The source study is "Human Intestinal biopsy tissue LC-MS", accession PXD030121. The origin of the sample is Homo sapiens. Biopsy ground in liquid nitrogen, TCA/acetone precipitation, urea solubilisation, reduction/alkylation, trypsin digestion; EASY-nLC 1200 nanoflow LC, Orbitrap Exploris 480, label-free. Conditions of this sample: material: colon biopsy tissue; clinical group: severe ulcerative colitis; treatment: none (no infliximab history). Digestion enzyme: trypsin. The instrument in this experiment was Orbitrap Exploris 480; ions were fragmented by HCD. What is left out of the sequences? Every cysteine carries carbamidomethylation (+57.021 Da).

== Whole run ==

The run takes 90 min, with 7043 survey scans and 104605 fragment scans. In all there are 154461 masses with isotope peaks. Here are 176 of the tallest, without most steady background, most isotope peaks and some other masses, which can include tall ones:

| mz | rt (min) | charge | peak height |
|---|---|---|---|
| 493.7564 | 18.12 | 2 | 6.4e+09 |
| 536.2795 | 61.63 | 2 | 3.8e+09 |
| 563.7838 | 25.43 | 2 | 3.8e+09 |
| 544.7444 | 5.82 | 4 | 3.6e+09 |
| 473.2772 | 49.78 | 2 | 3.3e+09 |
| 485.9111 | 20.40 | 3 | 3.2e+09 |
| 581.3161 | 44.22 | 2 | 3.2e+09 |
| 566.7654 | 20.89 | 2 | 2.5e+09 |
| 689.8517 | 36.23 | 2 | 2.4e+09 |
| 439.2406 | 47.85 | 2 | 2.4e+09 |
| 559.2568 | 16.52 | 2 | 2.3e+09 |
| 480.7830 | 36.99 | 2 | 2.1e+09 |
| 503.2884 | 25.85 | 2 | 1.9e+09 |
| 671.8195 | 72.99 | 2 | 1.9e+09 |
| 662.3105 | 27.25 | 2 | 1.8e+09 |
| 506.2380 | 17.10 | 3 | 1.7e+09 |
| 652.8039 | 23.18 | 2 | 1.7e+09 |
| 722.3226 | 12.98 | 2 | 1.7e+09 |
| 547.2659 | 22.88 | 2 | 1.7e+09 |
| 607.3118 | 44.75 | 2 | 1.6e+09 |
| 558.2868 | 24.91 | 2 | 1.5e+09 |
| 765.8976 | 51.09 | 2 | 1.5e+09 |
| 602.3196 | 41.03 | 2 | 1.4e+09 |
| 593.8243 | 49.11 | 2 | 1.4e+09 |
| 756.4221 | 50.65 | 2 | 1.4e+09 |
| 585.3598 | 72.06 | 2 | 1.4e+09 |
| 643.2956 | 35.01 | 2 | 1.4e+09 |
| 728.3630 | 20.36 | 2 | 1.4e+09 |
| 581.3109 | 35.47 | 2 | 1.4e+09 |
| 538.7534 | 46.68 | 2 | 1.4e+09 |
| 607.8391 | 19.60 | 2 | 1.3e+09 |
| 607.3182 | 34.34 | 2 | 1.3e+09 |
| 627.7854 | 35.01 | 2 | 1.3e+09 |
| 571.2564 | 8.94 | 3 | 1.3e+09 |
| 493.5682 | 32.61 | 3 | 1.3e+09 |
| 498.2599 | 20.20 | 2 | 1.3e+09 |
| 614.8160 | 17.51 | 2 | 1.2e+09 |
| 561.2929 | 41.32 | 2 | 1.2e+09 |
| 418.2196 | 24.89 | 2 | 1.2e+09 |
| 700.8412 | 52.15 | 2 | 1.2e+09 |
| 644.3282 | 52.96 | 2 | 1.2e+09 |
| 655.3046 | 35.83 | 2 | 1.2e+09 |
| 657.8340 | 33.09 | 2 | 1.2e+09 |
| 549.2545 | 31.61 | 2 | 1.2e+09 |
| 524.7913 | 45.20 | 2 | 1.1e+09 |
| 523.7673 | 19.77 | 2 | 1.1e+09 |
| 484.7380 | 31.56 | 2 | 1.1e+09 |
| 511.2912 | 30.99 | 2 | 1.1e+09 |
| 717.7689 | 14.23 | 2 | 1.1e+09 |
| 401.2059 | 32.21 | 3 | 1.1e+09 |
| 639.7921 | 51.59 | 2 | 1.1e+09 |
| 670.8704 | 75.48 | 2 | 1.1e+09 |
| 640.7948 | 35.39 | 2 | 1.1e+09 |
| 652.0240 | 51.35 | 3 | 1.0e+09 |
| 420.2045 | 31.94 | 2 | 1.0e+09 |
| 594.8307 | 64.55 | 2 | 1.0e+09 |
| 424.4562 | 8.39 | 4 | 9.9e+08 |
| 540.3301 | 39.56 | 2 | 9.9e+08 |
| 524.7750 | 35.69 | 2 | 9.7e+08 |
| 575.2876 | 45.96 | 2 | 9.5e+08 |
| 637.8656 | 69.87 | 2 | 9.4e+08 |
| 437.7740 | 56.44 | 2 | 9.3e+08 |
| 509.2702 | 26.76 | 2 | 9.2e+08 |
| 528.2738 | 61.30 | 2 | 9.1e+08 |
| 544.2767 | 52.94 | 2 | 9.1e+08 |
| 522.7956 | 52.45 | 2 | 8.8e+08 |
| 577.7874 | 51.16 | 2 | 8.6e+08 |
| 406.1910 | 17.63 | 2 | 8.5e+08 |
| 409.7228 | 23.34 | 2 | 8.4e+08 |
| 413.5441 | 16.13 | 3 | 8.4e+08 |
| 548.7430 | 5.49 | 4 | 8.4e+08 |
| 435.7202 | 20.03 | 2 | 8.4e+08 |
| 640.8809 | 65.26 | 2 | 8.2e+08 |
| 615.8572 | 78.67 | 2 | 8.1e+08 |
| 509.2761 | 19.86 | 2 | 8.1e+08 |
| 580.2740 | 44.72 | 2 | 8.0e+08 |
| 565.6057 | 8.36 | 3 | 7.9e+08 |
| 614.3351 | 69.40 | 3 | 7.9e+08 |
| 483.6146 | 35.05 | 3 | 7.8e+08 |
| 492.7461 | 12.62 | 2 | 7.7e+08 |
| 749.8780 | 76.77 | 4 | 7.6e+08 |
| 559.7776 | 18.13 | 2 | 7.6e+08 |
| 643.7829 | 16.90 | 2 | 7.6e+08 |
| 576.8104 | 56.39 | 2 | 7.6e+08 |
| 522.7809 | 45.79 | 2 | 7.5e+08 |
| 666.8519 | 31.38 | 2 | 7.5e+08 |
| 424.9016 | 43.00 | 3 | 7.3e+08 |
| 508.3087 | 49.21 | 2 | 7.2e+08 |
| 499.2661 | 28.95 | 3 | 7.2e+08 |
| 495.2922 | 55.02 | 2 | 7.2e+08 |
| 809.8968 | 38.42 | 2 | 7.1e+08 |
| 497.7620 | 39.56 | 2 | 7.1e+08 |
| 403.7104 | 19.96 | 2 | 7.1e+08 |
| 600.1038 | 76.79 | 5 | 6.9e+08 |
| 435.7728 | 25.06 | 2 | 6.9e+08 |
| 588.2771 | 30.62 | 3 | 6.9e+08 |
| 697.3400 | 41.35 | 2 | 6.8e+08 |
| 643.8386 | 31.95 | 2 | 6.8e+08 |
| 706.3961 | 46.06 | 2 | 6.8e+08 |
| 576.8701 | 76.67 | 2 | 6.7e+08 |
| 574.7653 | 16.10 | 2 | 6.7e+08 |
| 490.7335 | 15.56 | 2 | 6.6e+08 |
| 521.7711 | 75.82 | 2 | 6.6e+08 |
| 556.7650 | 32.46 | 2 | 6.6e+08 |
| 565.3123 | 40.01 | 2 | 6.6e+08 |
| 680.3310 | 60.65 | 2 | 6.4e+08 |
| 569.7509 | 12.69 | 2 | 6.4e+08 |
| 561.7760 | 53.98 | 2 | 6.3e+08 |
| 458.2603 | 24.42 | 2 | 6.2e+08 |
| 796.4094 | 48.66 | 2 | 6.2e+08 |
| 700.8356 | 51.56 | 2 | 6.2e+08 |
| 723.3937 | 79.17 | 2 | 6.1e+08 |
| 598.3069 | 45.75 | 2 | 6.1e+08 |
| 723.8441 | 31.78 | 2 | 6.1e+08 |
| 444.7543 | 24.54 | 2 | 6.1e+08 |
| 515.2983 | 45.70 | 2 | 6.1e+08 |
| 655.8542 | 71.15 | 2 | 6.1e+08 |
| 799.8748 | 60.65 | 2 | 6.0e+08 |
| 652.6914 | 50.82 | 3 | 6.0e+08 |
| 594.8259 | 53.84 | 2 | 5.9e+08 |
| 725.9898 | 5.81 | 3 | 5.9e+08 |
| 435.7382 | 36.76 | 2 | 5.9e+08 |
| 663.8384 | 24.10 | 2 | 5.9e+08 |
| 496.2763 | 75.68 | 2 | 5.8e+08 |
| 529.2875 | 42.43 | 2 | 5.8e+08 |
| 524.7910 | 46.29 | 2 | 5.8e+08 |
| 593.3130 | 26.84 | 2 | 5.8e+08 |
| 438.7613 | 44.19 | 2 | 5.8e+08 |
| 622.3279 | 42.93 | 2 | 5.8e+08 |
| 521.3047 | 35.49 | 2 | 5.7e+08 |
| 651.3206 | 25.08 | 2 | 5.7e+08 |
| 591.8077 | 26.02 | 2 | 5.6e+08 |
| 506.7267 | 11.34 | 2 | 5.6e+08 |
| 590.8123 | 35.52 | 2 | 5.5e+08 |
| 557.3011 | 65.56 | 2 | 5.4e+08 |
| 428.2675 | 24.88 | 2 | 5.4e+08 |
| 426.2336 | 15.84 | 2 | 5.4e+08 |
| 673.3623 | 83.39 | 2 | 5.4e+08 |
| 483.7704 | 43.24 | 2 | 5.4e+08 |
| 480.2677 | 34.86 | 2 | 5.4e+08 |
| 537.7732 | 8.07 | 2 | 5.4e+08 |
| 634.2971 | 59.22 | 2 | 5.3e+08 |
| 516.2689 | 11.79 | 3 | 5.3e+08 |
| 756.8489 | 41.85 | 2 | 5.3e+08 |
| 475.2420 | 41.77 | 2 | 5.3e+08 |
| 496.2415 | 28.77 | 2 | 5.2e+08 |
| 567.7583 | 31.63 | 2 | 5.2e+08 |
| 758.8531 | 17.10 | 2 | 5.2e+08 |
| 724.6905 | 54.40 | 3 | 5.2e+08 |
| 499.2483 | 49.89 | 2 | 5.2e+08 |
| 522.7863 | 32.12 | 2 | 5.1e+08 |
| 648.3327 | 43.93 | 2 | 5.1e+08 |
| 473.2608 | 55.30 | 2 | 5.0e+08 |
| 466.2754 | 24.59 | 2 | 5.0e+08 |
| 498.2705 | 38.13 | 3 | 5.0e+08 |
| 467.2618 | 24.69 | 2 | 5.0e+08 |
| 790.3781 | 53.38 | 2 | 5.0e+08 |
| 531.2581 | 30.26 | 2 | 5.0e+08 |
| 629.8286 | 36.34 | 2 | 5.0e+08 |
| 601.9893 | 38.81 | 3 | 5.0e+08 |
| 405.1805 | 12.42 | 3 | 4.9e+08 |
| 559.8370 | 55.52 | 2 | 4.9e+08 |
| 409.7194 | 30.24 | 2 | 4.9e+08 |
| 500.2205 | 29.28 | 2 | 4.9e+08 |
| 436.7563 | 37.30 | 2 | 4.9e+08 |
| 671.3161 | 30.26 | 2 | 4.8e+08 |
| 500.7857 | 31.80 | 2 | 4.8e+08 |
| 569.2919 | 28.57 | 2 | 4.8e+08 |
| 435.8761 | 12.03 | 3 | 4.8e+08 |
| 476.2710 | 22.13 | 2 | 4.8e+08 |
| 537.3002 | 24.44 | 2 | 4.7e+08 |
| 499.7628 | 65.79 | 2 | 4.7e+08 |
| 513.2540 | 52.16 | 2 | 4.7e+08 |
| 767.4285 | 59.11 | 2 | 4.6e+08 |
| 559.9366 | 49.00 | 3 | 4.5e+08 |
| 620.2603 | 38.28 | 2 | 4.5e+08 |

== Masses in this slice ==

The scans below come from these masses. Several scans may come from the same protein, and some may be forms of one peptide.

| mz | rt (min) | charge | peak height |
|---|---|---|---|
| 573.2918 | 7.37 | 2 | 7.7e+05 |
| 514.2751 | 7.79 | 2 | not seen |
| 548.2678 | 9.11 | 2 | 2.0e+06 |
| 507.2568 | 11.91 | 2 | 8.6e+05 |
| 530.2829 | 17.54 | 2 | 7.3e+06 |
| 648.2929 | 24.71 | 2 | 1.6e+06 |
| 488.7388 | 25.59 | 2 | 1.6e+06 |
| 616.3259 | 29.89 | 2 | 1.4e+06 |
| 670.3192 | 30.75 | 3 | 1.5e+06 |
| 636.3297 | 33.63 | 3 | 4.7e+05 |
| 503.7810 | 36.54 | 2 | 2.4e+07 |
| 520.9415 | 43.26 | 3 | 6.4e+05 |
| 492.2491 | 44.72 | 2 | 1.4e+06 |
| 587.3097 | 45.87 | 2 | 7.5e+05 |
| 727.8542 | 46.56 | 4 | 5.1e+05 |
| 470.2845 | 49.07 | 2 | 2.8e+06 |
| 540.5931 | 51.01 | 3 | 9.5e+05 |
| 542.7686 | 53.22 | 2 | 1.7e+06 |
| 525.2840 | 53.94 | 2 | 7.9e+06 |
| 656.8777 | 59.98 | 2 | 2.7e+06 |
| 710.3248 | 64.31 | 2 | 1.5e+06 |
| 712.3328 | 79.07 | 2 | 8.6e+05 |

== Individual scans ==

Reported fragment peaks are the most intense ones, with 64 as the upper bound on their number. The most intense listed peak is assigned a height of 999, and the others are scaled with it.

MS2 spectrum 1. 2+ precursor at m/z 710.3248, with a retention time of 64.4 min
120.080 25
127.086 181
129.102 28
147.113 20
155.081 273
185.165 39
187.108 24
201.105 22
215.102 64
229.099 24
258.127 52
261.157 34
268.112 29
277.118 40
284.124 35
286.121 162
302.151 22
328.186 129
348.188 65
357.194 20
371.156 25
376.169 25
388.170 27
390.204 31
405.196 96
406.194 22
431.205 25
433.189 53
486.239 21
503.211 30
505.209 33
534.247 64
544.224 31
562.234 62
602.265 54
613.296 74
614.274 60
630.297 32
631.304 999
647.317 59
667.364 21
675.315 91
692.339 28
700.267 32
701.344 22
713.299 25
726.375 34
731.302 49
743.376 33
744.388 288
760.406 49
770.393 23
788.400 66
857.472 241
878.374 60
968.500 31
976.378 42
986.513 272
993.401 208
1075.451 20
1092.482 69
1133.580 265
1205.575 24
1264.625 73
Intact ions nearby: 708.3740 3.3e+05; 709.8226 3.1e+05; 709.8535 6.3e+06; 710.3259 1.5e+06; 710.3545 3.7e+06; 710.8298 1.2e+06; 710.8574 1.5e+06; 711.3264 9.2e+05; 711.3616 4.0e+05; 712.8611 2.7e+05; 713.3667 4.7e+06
Likeliest peptide: VDLVDFEGNHQF
Chance of being right: 0.99
Alternative assignments: none in contention
Explained peaks:
* 431.21 = y3
* 602.27 = y5
* 731.30 = y6
* 878.37 = y7
* 993.40 = y8
* 1092.48 = y9
* 215.10 = b2
* 328.19 = b3
* 277.12 = y2-NH3
* 713.30 = y6-H2O
* 976.38 = y8-NH3
* 1075.45 = y9-NH3
* 187.11 = a2
* 120.08 = immonium F

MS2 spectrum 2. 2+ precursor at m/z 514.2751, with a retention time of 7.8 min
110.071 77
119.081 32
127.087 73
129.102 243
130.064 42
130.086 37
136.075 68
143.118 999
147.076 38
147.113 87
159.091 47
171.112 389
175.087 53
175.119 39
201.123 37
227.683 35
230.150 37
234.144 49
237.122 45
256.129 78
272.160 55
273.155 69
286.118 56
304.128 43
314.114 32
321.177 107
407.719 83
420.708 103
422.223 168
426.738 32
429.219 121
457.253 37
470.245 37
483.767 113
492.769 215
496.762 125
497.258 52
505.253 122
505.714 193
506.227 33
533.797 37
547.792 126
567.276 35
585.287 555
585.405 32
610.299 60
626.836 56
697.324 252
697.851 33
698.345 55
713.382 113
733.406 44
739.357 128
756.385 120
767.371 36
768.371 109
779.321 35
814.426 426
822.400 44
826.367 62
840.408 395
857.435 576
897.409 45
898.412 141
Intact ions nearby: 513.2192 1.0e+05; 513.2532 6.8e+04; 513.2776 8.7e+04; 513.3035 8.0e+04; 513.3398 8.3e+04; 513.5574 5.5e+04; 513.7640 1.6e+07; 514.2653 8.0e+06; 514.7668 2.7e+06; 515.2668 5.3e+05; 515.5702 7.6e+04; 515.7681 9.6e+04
Likeliest peptide: AVTK(carb)YTSSK
Chance of being right: 0.90
Alternative assignments: none in contention
Explained peaks:
* 147.11 = y1
* 234.14 = y2
* 321.18 = y3
* 422.22 = y4
* 585.29 = y5
* 756.39 = y6
* 857.44 = y7
* 429.22 = y7^2+
* 171.11 = b2
* 272.16 = b3
* 129.10 = y1-H2O
* 130.09 = y1-NH3
* 567.28 = y5-H2O
* 739.36 = y6-NH3
* 840.41 = y7-NH3
* 420.71 = y7-NH3^2+
* 470.25 = y8-NH3^2+
* 143.12 = a2
* 201.12 = int VT
* 273.16 = int TK(carb)
* 136.08 = immonium Y

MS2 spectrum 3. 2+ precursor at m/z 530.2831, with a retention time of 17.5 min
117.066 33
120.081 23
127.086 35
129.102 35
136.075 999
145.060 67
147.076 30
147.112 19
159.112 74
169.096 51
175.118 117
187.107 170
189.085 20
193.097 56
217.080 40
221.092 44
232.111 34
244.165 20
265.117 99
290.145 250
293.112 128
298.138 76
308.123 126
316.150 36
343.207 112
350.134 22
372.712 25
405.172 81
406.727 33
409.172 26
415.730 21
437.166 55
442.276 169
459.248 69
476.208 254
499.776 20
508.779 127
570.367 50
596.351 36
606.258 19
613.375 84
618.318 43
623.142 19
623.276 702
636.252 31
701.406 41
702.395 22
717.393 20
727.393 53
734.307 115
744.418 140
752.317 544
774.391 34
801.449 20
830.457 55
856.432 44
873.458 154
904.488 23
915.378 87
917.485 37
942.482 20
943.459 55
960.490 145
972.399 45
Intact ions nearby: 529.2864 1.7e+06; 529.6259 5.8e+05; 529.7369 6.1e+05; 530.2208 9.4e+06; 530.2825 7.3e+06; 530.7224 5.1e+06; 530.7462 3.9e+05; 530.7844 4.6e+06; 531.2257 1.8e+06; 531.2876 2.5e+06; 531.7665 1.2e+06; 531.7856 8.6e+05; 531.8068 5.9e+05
Likeliest peptide: VSEMK(carb)VRPA
Chance of being right: 0.90
Alternative assignments: none in contention
Explained peaks:
* 343.21 = y3
* 442.28 = y4
* 613.38 = y5
* 744.42 = y6
* 372.71 = y6^2+
* 960.49 = y8
* 187.11 = b2
* 316.15 = b3
* 873.46 = b7
* 596.35 = y5-NH3
* 727.39 = y6-NH3
* 942.48 = y8-H2O
* 943.46 = y8-NH3
* 169.10 = b2-H2O
* 298.14 = b3-H2O
* 856.43 = b7-NH3
* 159.11 = a2

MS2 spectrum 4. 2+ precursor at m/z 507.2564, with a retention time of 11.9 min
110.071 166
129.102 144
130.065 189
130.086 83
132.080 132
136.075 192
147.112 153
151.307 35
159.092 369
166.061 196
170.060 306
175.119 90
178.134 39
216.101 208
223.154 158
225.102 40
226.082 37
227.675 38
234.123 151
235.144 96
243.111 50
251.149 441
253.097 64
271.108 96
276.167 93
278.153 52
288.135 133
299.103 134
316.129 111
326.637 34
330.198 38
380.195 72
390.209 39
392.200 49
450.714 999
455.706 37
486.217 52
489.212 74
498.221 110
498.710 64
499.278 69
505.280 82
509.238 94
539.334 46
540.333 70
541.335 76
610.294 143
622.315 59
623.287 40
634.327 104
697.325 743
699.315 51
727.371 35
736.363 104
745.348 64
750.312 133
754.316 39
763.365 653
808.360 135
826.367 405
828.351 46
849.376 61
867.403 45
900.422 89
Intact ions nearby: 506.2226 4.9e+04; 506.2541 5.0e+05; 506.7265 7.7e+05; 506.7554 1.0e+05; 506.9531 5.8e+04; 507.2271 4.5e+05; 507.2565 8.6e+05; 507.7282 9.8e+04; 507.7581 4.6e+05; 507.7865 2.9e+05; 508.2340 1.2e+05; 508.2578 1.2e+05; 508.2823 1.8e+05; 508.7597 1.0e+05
Likeliest peptide: LHEEINMK
Chance of being right: 0.99
Alternative assignments: none in contention
Explained peaks:
* 147.11 = y1
* 278.15 = y2
* 392.20 = y3
* 505.28 = y4
* 634.33 = y5
* 763.37 = y6
* 900.42 = y7
* 450.71 = y7^2+
* 251.15 = b2
* 380.20 = b3
* 509.24 = b4
* 622.32 = b5
* 736.36 = b6
* 867.40 = b7
* 129.10 = y1-H2O
* 130.09 = y1-NH3
* 745.35 = y6-H2O
* 849.38 = b7-H2O
* 223.15 = a2
* 486.22 = int EEIN
* 110.07 = immonium H
Likely also present: WESGYNTR/2 at m/z 506.73, with y1 175.12, y2 276.17, b2 316.13, y3 390.21, y5 610.29, y6 697.33, y7 826.37

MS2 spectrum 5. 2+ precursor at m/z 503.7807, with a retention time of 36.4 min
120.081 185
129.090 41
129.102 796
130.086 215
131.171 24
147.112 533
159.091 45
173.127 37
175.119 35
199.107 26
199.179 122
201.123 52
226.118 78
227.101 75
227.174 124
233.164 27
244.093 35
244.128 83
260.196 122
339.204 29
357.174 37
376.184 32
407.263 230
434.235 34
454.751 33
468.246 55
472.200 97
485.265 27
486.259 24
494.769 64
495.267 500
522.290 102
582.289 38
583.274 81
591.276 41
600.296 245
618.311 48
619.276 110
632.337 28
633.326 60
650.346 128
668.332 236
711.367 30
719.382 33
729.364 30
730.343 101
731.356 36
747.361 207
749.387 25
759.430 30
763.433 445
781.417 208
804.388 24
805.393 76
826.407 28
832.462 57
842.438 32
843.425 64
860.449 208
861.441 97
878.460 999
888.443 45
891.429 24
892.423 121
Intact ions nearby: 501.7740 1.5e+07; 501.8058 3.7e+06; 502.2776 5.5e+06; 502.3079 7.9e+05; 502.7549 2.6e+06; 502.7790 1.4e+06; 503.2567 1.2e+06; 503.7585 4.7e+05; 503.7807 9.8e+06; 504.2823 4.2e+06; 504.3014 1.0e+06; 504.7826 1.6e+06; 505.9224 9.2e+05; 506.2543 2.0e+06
Likeliest peptide: DKIQDFLK
Chance of being right: 0.98
Alternative assignments: none in contention
Explained peaks:
* 147.11 = y1
* 260.20 = y2
* 407.26 = y3
* 522.29 = y4
* 650.35 = y5
* 763.43 = y6
* 244.13 = b2
* 485.27 = b4
* 600.30 = b5
* 747.36 = b6
* 860.45 = b7
* 129.10 = y1-H2O
* 130.09 = y1-NH3
* 632.34 = y5-H2O
* 633.33 = y5-NH3
* 226.12 = b2-H2O
* 227.10 = b2-NH3
* 339.20 = b3-H2O
* 468.25 = b4-NH3
* 582.29 = b5-H2O
* 583.27 = b5-NH3
* 730.34 = b6-NH3
* 842.44 = b7-H2O
* 843.43 = b7-NH3
* 494.77 = prec-H2O^2+
* 495.27 = prec-NH3^2+
* 244.09 = int QD
* 357.17 = int IQD
* 376.18 = int DFL
* 120.08 = immonium F

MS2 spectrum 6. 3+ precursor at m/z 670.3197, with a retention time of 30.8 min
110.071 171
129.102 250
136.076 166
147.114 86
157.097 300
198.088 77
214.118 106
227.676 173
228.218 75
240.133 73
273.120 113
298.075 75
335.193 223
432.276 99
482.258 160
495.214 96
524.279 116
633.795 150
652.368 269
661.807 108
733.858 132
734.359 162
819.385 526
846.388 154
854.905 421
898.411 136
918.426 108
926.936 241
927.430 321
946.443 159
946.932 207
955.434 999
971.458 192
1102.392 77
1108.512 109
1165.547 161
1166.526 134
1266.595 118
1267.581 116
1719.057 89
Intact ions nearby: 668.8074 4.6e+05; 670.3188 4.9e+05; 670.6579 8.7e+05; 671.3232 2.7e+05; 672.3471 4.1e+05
Likeliest peptide: VGGSAGNSLTGHNNNFFSTK
Chance of being right: 0.99
Alternative assignments: none in contention
Explained peaks:
* 147.11 = y1
* 335.19 = y3
* 482.26 = y4
* 971.46 = y8
* 1108.51 = y9
* 1165.55 = y10
* 733.86 = y13^2+
* 819.39 = y15^2+
* 854.91 = y16^2+
* 898.41 = y17^2+
* 926.94 = y18^2+
* 955.43 = y19^2+
* 157.10 = b2
* 214.12 = b3
* 1266.60 = b14
* 633.80 = b14^2+
* 846.39 = y16-NH3^2+
* 918.43 = y18-NH3^2+
* 946.44 = y19-H2O^2+
* 946.93 = y19-NH3^2+
* 129.10 = a2
* 273.12 = int GGSA
* 110.07 = immonium H
* 734.36 = y13^2+ iso1
* 927.43 = y18^2+ iso1

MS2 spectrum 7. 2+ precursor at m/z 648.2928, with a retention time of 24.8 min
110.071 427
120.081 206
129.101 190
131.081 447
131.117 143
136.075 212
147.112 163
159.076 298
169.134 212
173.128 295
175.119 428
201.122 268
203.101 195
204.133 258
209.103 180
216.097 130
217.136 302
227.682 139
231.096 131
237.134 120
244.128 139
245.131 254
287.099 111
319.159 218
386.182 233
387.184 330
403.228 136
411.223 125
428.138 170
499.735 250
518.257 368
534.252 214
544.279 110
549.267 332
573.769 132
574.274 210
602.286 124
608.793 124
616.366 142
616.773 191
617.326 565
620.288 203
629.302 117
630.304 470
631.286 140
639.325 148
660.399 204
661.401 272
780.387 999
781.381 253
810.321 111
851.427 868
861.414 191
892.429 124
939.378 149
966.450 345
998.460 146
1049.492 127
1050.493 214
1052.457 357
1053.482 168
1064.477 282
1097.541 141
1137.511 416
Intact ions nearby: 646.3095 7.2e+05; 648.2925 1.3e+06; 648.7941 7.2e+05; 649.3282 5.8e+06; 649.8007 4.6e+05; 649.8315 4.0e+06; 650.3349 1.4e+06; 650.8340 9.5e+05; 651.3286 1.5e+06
Likeliest peptide: SAGNDAYVDLDR
Chance of being right: 0.99
Alternative assignments: none in contention
Explained peaks:
* 175.12 = y1
* 403.23 = y3
* 518.26 = y4
* 617.33 = y5
* 780.39 = y6
* 851.43 = y7
* 966.45 = y8
* 1137.51 = y10
* 159.08 = b2
* 216.10 = b3
* 428.14 = b5-NH3
* 131.08 = a2
* 287.10 = int GND
* 136.08 = immonium Y

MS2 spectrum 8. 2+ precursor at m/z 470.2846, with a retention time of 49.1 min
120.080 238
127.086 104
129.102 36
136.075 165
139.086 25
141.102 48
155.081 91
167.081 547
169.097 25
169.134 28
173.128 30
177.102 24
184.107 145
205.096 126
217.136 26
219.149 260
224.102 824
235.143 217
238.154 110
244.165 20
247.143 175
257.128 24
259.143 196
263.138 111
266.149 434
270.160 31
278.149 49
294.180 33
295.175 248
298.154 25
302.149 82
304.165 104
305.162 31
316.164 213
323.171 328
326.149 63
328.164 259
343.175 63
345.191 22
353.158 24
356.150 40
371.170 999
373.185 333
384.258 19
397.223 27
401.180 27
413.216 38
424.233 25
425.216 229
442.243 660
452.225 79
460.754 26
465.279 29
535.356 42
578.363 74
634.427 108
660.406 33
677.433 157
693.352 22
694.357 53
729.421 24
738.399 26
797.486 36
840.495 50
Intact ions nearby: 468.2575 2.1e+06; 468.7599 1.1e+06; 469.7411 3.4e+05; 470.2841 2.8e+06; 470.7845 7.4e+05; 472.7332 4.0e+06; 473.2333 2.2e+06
Likeliest peptide: VYVLK(carb)FK
Chance of being right: 0.40
Alternative assignments: none in contention
Explained peaks:
* 294.18 = y2
* 465.28 = y3
* 578.36 = y4
* 677.43 = y5
* 840.50 = y6
* 263.14 = b2
* 129.10 = y1-H2O
* 660.41 = y5-NH3
* 235.14 = a2
* 120.08 = immonium F
* 136.08 = immonium Y

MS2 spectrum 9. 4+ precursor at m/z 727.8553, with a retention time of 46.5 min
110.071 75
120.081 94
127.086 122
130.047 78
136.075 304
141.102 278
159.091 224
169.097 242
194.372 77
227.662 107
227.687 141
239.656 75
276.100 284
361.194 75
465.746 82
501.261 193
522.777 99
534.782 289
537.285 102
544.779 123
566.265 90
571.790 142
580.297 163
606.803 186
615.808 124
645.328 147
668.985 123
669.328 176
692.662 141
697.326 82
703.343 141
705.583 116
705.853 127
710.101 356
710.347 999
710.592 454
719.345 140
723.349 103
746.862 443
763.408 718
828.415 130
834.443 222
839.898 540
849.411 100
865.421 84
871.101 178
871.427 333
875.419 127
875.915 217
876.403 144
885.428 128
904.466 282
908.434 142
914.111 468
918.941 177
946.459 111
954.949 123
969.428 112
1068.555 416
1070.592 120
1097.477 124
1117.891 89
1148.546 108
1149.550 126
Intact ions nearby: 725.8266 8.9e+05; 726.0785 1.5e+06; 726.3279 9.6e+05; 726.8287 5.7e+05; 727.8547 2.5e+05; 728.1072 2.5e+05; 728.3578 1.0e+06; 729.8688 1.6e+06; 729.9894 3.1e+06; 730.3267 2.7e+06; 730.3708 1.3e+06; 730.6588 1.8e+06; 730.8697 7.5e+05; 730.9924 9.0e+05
Likeliest peptide: APEQRPPAGPASAWSSSYPHAPYLGSAR
Chance of being right: 0.99
Alternative assignments: none in contention
Explained peaks:
* 763.41 = y7
* 834.44 = y8
* 1068.56 = y10
* 534.78 = y10^2+
* 703.34 = y13^2+
* 746.86 = y14^2+
* 839.90 = y15^2+
* 875.42 = y16^2+
* 918.94 = y17^2+
* 668.99 = y19^3+
* 828.42 = y24^3+
* 871.10 = y25^3+
* 914.11 = y26^3+
* 946.46 = y27^3+
* 710.10 = y27^4+
* 169.10 = b2
* 904.47 = b9
* 501.26 = b10^2+
* 580.30 = b12^2+
* 615.81 = b13^2+
* 571.79 = b12-NH3^2+
* 606.80 = b13-H2O^2+
* 141.10 = a2
* 723.35 = prec-H2O^4+
* 110.07 = immonium H
* 136.08 = immonium Y
* 159.09 = immonium W
* 710.35 = y27^4+ iso1
* 710.59 = y27^4+ iso2
* 875.92 = y16^2+ iso1

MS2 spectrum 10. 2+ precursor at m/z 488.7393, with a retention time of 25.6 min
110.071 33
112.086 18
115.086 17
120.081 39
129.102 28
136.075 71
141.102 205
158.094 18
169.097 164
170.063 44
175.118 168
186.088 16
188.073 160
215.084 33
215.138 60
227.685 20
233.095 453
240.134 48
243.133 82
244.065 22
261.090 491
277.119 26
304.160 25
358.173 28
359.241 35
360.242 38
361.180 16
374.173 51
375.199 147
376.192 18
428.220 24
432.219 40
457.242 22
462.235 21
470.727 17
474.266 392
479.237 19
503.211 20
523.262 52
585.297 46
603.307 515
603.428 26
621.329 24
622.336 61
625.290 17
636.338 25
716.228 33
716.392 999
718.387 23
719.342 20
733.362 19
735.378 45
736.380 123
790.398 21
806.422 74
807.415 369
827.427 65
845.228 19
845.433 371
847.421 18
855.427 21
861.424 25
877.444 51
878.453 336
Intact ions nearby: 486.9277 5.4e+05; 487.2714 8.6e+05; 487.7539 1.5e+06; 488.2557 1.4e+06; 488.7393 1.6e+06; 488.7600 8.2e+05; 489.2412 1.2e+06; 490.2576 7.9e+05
Likeliest peptide: MELEVAER
Chance of being right: 0.99
Alternative assignments: none in contention
Explained peaks:
* 175.12 = y1
* 304.16 = y2
* 375.20 = y3
* 474.27 = y4
* 603.31 = y5
* 716.39 = y6
* 845.43 = y7
* 261.09 = b2
* 374.17 = b3
* 503.21 = b4
* 158.09 = y1-NH3
* 358.17 = y3-NH3
* 457.24 = y4-NH3
* 585.30 = y5-H2O
* 827.43 = y7-H2O
* 233.10 = a2
* 215.14 = int EL-CO
* 243.13 = int EL
* 112.09 = immonium R-NH3

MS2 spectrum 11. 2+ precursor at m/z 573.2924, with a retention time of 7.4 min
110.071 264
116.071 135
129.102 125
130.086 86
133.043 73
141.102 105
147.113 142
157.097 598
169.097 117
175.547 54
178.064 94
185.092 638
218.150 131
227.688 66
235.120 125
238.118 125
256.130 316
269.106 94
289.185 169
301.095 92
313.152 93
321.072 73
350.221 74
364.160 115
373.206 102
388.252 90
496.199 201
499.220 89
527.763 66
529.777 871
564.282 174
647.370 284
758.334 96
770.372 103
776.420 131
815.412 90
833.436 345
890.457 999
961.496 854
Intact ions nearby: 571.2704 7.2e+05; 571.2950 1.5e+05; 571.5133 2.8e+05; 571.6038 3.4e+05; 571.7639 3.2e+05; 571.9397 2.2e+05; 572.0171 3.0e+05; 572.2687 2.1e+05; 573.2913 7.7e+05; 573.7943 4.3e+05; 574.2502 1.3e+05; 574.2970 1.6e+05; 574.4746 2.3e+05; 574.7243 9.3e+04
Likeliest peptide: SPAGGESATVAAK
Chance of being right: 0.99
Alternative assignments: none in contention
Explained peaks:
* 147.11 = y1
* 218.15 = y2
* 289.19 = y3
* 388.25 = y4
* 647.37 = y7
* 776.42 = y8
* 833.44 = y9
* 890.46 = y10
* 961.50 = y11
* 529.78 = y12^2+
* 185.09 = b2
* 256.13 = b3
* 313.15 = b4
* 499.22 = b6
* 758.33 = b9
* 129.10 = y1-H2O
* 130.09 = y1-NH3
* 238.12 = b3-H2O
* 157.10 = a2
* 564.28 = prec-H2O^2+
* 141.10 = int PA-CO
* 169.10 = int PA

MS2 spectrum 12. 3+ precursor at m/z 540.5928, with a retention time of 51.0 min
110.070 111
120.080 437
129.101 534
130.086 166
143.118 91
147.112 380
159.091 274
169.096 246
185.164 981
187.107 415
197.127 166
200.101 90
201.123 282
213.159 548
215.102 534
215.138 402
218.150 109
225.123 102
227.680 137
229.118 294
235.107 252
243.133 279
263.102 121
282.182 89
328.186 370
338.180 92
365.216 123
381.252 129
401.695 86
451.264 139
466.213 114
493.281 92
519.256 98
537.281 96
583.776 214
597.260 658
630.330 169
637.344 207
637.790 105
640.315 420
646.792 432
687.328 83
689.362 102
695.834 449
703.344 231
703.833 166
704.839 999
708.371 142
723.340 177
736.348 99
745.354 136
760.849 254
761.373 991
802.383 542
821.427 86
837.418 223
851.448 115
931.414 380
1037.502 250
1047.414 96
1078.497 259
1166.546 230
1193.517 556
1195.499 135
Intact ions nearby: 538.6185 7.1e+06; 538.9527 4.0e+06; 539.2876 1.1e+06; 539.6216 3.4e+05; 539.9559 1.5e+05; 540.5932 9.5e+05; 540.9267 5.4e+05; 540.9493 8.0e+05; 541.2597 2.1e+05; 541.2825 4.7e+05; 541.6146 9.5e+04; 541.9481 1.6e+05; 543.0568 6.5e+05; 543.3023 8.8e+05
Against scan 1, this peptide measures about 200.12 Da heavier. Shared peaks include scan 1's b2 and b3. Moved by the same mass: that scan's y5 to 802.38 (y7 here), y6 to 931.41 (y8 here), y7 to 1078.50 (y9 here), y8 to 1193.52 (y10 here).
Likeliest peptide: VDLVDFEGN(deam)HQFAK
Chance of being right: 0.98
Alternative assignments: none in contention
Explained peaks:
* 147.11 = y1
* 218.15 = y2
* 365.22 = y3
* 493.28 = y4
* 630.33 = y5
* 745.35 = y6
* 802.38 = y7
* 401.70 = y7^2+
* 931.41 = y8
* 466.21 = y8^2+
* 1078.50 = y9
* 1193.52 = y10
* 597.26 = y10^2+
* 646.79 = y11^2+
* 703.34 = y12^2+
* 760.85 = y13^2+
* 215.10 = b2
* 328.19 = b3
* 689.36 = b6
* 129.10 = y1-H2O
* 130.09 = y1-NH3
* 201.12 = y2-NH3
* 637.79 = y11-H2O^2+
* 187.11 = a2
* 185.16 = int LV-CO
* 213.16 = int LV
* 229.12 = int DL
* 235.11 = int DF-CO
* 263.10 = int DF
* 110.07 = immonium H
* 120.08 = immonium F

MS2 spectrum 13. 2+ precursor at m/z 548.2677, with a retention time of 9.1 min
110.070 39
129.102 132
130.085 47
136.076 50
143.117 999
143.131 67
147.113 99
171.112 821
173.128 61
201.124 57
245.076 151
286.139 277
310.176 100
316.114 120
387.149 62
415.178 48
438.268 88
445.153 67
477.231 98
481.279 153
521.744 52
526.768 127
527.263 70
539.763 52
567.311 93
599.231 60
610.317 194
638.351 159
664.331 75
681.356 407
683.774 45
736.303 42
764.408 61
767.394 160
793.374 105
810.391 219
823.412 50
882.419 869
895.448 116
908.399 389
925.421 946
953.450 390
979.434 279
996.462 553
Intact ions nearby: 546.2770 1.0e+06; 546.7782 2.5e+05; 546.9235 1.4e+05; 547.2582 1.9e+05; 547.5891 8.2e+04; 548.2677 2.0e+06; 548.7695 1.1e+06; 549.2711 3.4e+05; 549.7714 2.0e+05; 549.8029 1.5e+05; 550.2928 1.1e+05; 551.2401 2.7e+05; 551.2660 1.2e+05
Likeliest peptide: VADEAEK(carb)YK
Chance of being right: 0.90
Alternative assignments: none in contention
Explained peaks:
* 147.11 = y1
* 310.18 = y2
* 481.28 = y3
* 610.32 = y4
* 681.36 = y5
* 810.39 = y6
* 925.42 = y7
* 996.46 = y8
* 171.11 = b2
* 286.14 = b3
* 415.18 = b4
* 129.10 = y1-H2O
* 130.09 = y1-NH3
* 664.33 = y5-NH3
* 793.37 = y6-NH3
* 908.40 = y7-NH3
* 979.43 = y8-NH3
* 143.12 = a2
* 539.76 = prec-NH3^2+
* 245.08 = int DE
* 316.11 = int ADE
* 387.15 = int ADEA
* 445.15 = int DEAE
* 136.08 = immonium Y

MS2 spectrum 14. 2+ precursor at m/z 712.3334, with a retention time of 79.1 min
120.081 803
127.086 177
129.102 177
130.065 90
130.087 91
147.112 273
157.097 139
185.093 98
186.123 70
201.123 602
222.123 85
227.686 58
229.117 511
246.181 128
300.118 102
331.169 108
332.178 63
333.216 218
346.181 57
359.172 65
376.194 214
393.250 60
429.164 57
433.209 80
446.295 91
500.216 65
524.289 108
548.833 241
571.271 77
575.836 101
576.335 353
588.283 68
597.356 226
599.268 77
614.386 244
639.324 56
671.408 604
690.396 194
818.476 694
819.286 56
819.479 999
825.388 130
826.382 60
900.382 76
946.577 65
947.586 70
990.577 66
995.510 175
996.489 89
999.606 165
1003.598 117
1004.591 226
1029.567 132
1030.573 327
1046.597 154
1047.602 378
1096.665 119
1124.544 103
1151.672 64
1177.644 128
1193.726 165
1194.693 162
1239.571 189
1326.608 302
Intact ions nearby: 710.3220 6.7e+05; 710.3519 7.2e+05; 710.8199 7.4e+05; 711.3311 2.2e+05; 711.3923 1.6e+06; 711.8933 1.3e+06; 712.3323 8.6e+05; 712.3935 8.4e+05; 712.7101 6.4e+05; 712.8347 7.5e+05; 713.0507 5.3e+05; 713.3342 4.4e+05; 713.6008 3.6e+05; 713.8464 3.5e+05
Likeliest peptide: PSDEGLWDMFVK
Chance of being right: 0.99
Alternative assignments: none in contention
Explained peaks:
* 147.11 = y1
* 246.18 = y2
* 393.25 = y3
* 524.29 = y4
* 639.32 = y5
* 825.39 = y6
* 995.51 = y8
* 1124.54 = y9
* 1239.57 = y10
* 1326.61 = y11
* 185.09 = b2
* 300.12 = b3
* 429.16 = b4
* 599.27 = b6
* 900.38 = b8
* 129.10 = y1-H2O
* 130.09 = y1-NH3
* 157.10 = a2
* 571.27 = a6
* 120.08 = immonium F

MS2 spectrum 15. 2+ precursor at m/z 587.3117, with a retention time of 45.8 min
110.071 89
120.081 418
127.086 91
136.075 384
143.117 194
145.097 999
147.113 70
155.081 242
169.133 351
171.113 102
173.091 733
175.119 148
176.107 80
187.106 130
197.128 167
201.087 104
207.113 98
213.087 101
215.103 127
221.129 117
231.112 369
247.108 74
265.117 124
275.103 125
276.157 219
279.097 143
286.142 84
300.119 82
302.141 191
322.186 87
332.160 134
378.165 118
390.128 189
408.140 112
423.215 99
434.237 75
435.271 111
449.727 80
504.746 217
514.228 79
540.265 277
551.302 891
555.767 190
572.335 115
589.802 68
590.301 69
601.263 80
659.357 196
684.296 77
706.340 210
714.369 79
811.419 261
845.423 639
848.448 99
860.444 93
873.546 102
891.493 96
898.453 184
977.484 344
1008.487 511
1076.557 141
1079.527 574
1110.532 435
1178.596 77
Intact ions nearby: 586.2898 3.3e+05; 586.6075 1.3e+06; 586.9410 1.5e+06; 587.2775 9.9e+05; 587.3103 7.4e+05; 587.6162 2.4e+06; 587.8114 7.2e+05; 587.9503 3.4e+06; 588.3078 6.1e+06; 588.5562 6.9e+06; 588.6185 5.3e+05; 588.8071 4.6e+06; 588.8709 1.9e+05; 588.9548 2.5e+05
Likeliest peptide: PVEDLSVTWK
Chance of being right: 0.55
Alternative assignments: PGVESMRKNR (0.10)
Explained peaks for the leading candidate:
* 147.11 = y1
* 434.24 = y3
* 848.45 = y7
* 977.48 = y8
* 1076.56 = y9
* 197.13 = b2
* 169.13 = a2

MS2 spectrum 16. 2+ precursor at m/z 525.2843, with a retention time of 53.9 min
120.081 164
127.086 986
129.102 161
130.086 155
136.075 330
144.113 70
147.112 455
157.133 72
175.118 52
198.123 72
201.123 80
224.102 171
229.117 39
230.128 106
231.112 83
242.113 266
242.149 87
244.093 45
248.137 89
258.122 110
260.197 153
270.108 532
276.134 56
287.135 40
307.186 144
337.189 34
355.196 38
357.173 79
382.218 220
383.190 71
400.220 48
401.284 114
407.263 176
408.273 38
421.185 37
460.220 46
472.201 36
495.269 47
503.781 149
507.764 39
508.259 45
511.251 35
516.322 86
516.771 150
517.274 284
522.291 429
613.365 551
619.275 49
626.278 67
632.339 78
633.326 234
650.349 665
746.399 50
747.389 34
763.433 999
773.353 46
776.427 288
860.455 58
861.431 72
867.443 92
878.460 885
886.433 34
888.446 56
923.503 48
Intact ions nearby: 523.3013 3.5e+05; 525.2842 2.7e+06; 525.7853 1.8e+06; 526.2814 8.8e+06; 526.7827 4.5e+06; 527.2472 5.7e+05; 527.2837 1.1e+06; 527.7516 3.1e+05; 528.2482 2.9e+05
Compared with scan 5, the neutral mass is about 43.01 Da heavier. Shared peaks include scan 5's y1, y2, y3, y4, y5 and y6. Shifted by that mass: scan 5's b2 to 287.14.
Likeliest peptide: DK(carb)IQDFLK
Chance of being right: 0.80
Alternative assignments: (carb)-DKIQDFLK (0.10)
Explained peaks for the leading candidate:
* 147.11 = y1
* 260.20 = y2
* 407.26 = y3
* 522.29 = y4
* 650.35 = y5
* 763.43 = y6
* 382.22 = y6^2+
* 287.14 = b2
* 400.22 = b3
* 129.10 = y1-H2O
* 130.09 = y1-NH3
* 632.34 = y5-H2O
* 633.33 = y5-NH3
* 746.40 = y6-NH3
* 270.11 = b2-NH3
* 383.19 = b3-NH3
* 511.25 = b4-NH3
* 626.28 = b5-NH3
* 773.35 = b6-NH3
* 886.43 = b7-NH3
* 516.77 = prec-NH3^2+
* 242.15 = int IQ
* 244.09 = int QD
* 120.08 = immonium F

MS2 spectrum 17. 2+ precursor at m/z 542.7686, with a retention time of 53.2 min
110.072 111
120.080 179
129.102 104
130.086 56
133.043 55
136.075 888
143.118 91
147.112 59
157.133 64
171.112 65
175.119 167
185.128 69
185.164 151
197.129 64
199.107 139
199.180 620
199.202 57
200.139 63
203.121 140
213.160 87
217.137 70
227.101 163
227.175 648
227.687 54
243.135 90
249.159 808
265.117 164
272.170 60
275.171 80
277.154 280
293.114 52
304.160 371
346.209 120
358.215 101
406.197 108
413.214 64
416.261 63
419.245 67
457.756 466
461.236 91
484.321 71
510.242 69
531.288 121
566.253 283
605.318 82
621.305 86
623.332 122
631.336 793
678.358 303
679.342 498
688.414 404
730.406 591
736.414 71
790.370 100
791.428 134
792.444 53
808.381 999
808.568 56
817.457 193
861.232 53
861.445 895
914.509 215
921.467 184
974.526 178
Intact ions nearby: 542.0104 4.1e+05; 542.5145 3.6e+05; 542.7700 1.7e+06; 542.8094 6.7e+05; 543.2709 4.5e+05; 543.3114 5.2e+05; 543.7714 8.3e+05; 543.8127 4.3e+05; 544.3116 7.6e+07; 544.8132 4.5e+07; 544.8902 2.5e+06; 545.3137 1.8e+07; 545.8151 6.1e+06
Likeliest peptide: YLEIFDER
Chance of being right: 0.99
Alternative assignments: none in contention
Explained peaks:
* 175.12 = y1
* 304.16 = y2
* 566.25 = y4
* 679.34 = y5
* 808.38 = y6
* 921.47 = y7
* 461.24 = y7^2+
* 277.15 = b2
* 406.20 = b3
* 790.37 = y6-H2O
* 249.16 = a2
* 120.08 = immonium F
* 136.08 = immonium Y

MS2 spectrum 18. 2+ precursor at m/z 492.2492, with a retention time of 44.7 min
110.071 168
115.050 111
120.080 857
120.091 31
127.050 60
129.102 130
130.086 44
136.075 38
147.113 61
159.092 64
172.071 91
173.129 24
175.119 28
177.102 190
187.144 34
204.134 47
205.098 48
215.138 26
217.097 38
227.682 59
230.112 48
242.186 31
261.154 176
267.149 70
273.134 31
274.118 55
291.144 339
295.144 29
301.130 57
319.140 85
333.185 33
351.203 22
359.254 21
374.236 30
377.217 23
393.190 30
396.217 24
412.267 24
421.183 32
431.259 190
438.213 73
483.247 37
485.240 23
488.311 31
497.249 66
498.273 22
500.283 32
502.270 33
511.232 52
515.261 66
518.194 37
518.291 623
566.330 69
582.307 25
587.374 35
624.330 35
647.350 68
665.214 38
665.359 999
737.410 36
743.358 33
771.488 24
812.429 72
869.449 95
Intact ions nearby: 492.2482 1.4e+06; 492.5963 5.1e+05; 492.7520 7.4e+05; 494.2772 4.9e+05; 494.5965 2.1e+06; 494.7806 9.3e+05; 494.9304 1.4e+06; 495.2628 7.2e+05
Likeliest peptide: GGGFFSGLGGK
Chance of being right: 0.99
Alternative assignments: none in contention
Explained peaks:
* 147.11 = y1
* 204.13 = y2
* 261.15 = y3
* 374.24 = y4
* 431.26 = y5
* 518.29 = y6
* 665.36 = y7
* 333.19 = y7^2+
* 812.43 = y8
* 869.45 = y9
* 115.05 = b2
* 172.07 = b3
* 319.14 = b4
* 129.10 = y1-H2O
* 130.09 = y1-NH3
* 500.28 = y6-H2O
* 647.35 = y7-H2O
* 301.13 = b4-H2O
* 291.14 = a4
* 483.25 = prec-H2O^2+
* 177.10 = int GF-CO
* 205.10 = int GF
* 267.15 = int FF-CO
* 295.14 = int FF
* 120.08 = immonium F

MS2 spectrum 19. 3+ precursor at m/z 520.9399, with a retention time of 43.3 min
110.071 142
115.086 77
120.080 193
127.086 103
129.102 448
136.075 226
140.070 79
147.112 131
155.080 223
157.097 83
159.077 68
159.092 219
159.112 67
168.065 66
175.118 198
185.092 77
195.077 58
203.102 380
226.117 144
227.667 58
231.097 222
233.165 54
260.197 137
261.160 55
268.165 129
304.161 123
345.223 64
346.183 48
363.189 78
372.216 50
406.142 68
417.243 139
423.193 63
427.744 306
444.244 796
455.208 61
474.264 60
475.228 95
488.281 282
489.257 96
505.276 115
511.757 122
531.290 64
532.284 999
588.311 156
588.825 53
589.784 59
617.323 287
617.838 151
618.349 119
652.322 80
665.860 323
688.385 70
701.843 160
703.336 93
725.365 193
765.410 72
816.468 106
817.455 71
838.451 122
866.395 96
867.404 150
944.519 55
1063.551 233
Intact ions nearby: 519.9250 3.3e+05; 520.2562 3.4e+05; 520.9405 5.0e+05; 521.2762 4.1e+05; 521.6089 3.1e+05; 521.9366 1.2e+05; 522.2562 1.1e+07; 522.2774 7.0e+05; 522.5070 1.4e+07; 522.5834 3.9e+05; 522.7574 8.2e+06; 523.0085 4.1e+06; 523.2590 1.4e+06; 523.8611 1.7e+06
Likeliest peptide: TEPGLPQIHLEGNR
Chance of being right: 0.99
Alternative assignments: none in contention
Explained peaks:
* 175.12 = y1
* 346.18 = y3
* 475.23 = y4
* 588.31 = y5
* 725.37 = y6
* 363.19 = y6^2+
* 838.45 = y7
* 1063.55 = y9
* 532.28 = y9^2+
* 588.83 = y10^2+
* 665.86 = y12^2+
* 444.24 = y12^3+
* 231.10 = b2
* 203.10 = a2
* 268.17 = int PGL
* 110.07 = immonium H

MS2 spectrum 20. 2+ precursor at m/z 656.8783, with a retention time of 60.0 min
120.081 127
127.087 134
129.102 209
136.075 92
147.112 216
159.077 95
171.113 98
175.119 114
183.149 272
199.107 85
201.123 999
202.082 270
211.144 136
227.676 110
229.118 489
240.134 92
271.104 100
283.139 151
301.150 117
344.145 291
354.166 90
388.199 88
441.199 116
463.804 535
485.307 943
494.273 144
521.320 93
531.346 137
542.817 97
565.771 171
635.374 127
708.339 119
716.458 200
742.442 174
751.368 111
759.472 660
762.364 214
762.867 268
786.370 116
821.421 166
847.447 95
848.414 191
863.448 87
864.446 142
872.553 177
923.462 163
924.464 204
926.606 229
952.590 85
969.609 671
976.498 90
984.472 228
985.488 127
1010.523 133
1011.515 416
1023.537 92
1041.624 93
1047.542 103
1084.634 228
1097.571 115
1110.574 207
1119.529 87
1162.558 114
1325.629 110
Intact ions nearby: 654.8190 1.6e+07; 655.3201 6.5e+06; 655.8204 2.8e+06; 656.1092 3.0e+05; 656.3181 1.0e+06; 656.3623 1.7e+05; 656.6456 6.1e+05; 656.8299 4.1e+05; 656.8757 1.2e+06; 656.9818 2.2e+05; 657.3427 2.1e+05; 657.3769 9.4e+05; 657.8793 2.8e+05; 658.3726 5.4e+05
Likeliest peptide: DLDPIGK(carb)ATLVK
Chance of being right: 0.90
Alternative assignments: none in contention
Explained peaks:
* 147.11 = y1
* 531.35 = y5
* 759.47 = y7
* 872.55 = y8
* 969.61 = y9
* 485.31 = y9^2+
* 1084.63 = y10
* 542.82 = y10^2+
* 229.12 = b2
* 344.15 = b3
* 441.20 = b4
* 129.10 = y1-H2O
* 742.44 = y7-NH3
* 952.59 = y9-NH3
* 201.12 = a2
* 171.11 = int IG
* 183.15 = int PI-CO
* 211.14 = int PI

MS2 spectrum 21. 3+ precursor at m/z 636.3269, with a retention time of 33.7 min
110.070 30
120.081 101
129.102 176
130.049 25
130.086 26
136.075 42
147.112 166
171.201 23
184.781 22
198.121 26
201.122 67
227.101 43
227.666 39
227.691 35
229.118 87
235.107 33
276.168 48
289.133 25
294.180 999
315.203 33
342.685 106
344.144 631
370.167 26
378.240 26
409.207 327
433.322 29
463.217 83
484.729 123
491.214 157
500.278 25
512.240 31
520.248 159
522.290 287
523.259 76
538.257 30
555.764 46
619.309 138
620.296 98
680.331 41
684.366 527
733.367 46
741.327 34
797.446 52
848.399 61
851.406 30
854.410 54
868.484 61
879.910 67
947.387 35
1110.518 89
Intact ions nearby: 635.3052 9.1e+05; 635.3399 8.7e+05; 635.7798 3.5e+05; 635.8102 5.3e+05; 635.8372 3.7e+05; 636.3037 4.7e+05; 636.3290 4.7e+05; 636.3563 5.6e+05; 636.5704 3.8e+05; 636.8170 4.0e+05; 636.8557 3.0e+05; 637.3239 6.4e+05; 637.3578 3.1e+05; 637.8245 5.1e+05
Likeliest peptide: CKPEPELNAAIPSANPAK
Chance of being right: 0.99
Alternative assignments: none in contention
Explained peaks:
* 147.11 = y1
* 315.20 = y3
* 500.28 = y5
* 684.37 = y7
* 342.69 = y7^2+
* 797.45 = y8
* 868.48 = y9
* 289.13 = b2
* 741.33 = b6
* 854.41 = b7
* 484.73 = b8^2+
* 520.25 = b9^2+
* 1110.52 = b10
* 555.76 = b10^2+
* 129.10 = y1-H2O
* 130.09 = y1-NH3
* 201.12 = y2-NH3
* 538.26 = int PSANPA

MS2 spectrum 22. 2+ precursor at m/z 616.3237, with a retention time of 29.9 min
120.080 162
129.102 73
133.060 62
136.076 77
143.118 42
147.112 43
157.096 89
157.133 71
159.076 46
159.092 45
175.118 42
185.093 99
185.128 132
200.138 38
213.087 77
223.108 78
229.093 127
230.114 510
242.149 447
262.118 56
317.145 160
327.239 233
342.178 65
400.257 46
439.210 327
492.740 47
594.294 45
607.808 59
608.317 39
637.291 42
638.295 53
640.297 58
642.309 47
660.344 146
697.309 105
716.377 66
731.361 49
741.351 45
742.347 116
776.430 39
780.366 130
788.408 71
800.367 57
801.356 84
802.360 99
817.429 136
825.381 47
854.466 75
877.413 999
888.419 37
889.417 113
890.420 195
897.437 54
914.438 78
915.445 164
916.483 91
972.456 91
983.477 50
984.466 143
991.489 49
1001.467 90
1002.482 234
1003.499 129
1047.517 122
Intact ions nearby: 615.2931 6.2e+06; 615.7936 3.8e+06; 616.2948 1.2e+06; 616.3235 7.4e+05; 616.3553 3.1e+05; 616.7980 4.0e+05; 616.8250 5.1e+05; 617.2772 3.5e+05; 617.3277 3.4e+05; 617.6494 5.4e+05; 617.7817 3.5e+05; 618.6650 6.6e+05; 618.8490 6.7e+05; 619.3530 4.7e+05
Likeliest peptide: LAGLPGEYQQR
Chance of being right: 0.99
Alternative assignments: none in contention
Explained peaks:
* 175.12 = y1
* 594.29 = y4
* 780.37 = y6
* 877.41 = y7
* 439.21 = y7^2+
* 1047.52 = y9
* 185.13 = b2
* 242.15 = b3
* 157.13 = a2
* 607.81 = prec-NH3^2+
* 136.08 = immonium Y

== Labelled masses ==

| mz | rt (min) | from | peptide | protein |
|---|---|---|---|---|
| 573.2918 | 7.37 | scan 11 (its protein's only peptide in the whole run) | SPAGGESATVAAK | NAA30 (rests on one peptide) |
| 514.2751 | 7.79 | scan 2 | AVTK(carb)YTSSK | H2BC26 (or a close relative) |
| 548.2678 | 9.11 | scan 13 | VADEAEK(carb)YK | FCN1 |
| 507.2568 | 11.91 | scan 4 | LHEEINMK | GOLGB1 |
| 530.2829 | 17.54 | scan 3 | VSEMK(carb)VRPA | FCN1 (or a close relative) |
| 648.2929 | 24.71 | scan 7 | SAGNDAYVDLDR | HOOK3 |
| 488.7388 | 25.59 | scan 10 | MELEVAER | GOLGB1 |
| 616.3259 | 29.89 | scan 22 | LAGLPGEYQQR | SDK1 |
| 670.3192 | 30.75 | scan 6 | VGGSAGNSLTGHNNNFFSTK | FCN1 |
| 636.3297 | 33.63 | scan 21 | CKPEPELNAAIPSANPAK | PDCD6IP |
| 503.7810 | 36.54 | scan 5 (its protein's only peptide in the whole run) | DKIQDFLK | PRIM2 (rests on one peptide) |
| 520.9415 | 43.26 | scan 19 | TEPGLPQIHLEGNR | SDK1 |
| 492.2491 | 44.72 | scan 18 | GGGFFSGLGGK | NUP214 |
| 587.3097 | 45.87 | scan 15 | PVEDLSVTWK (uncertain) | SDK1, if the peptide is right |
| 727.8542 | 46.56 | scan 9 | APEQRPPAGPASAWSSSYPHAPYLGSAR | SORBS3 |
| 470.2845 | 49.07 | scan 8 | VYVLK(carb)FK (only a guess) | ADRM1, if the peptide is right |
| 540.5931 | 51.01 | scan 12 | VDLVDFEGN(deam)HQFAK | FCN1 |
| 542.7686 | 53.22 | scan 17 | YLEIFDER | TOLLIP |
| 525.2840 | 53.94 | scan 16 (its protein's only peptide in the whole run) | DK(carb)IQDFLK (site uncertain) | PRIM2 (rests on one peptide) |
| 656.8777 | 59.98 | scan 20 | DLDPIGK(carb)ATLVK | PDCD6IP |
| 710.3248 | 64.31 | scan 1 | VDLVDFEGNHQF | FCN1 |
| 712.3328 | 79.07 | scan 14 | PSDEGLWDMFVK | SDK1 |

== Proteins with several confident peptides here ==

- Scans 1, 3, 6, 12 and 13: 5 peptides of Ficolin-1 (FCN1, O00602). These scans cover residues 206-219, 225-233, 240-259 and 318-326 of its 326 residues. 1 of the peptides could also come from a close relative.
- Scans 4 and 10: 2 peptides of Golgin subfamily B member 1 (GOLGB1, Q14789). These scans cover residues 324-331 and 2373-2380 of its 3259 residues.
- Scans 14, 19 and 22: 3 peptides of Protein sidekick-1 (SDK1, Q7Z5N4). These scans cover residues 108-121, 810-820 and 1941-1952 of its 2213 residues. Scan 15 may belong here too.
- Scans 20 and 21: 2 peptides of Programmed cell death 6-interacting protein (PDCD6IP, Q8WUM4). These scans cover residues 328-339 and 524-541 of its 868 residues.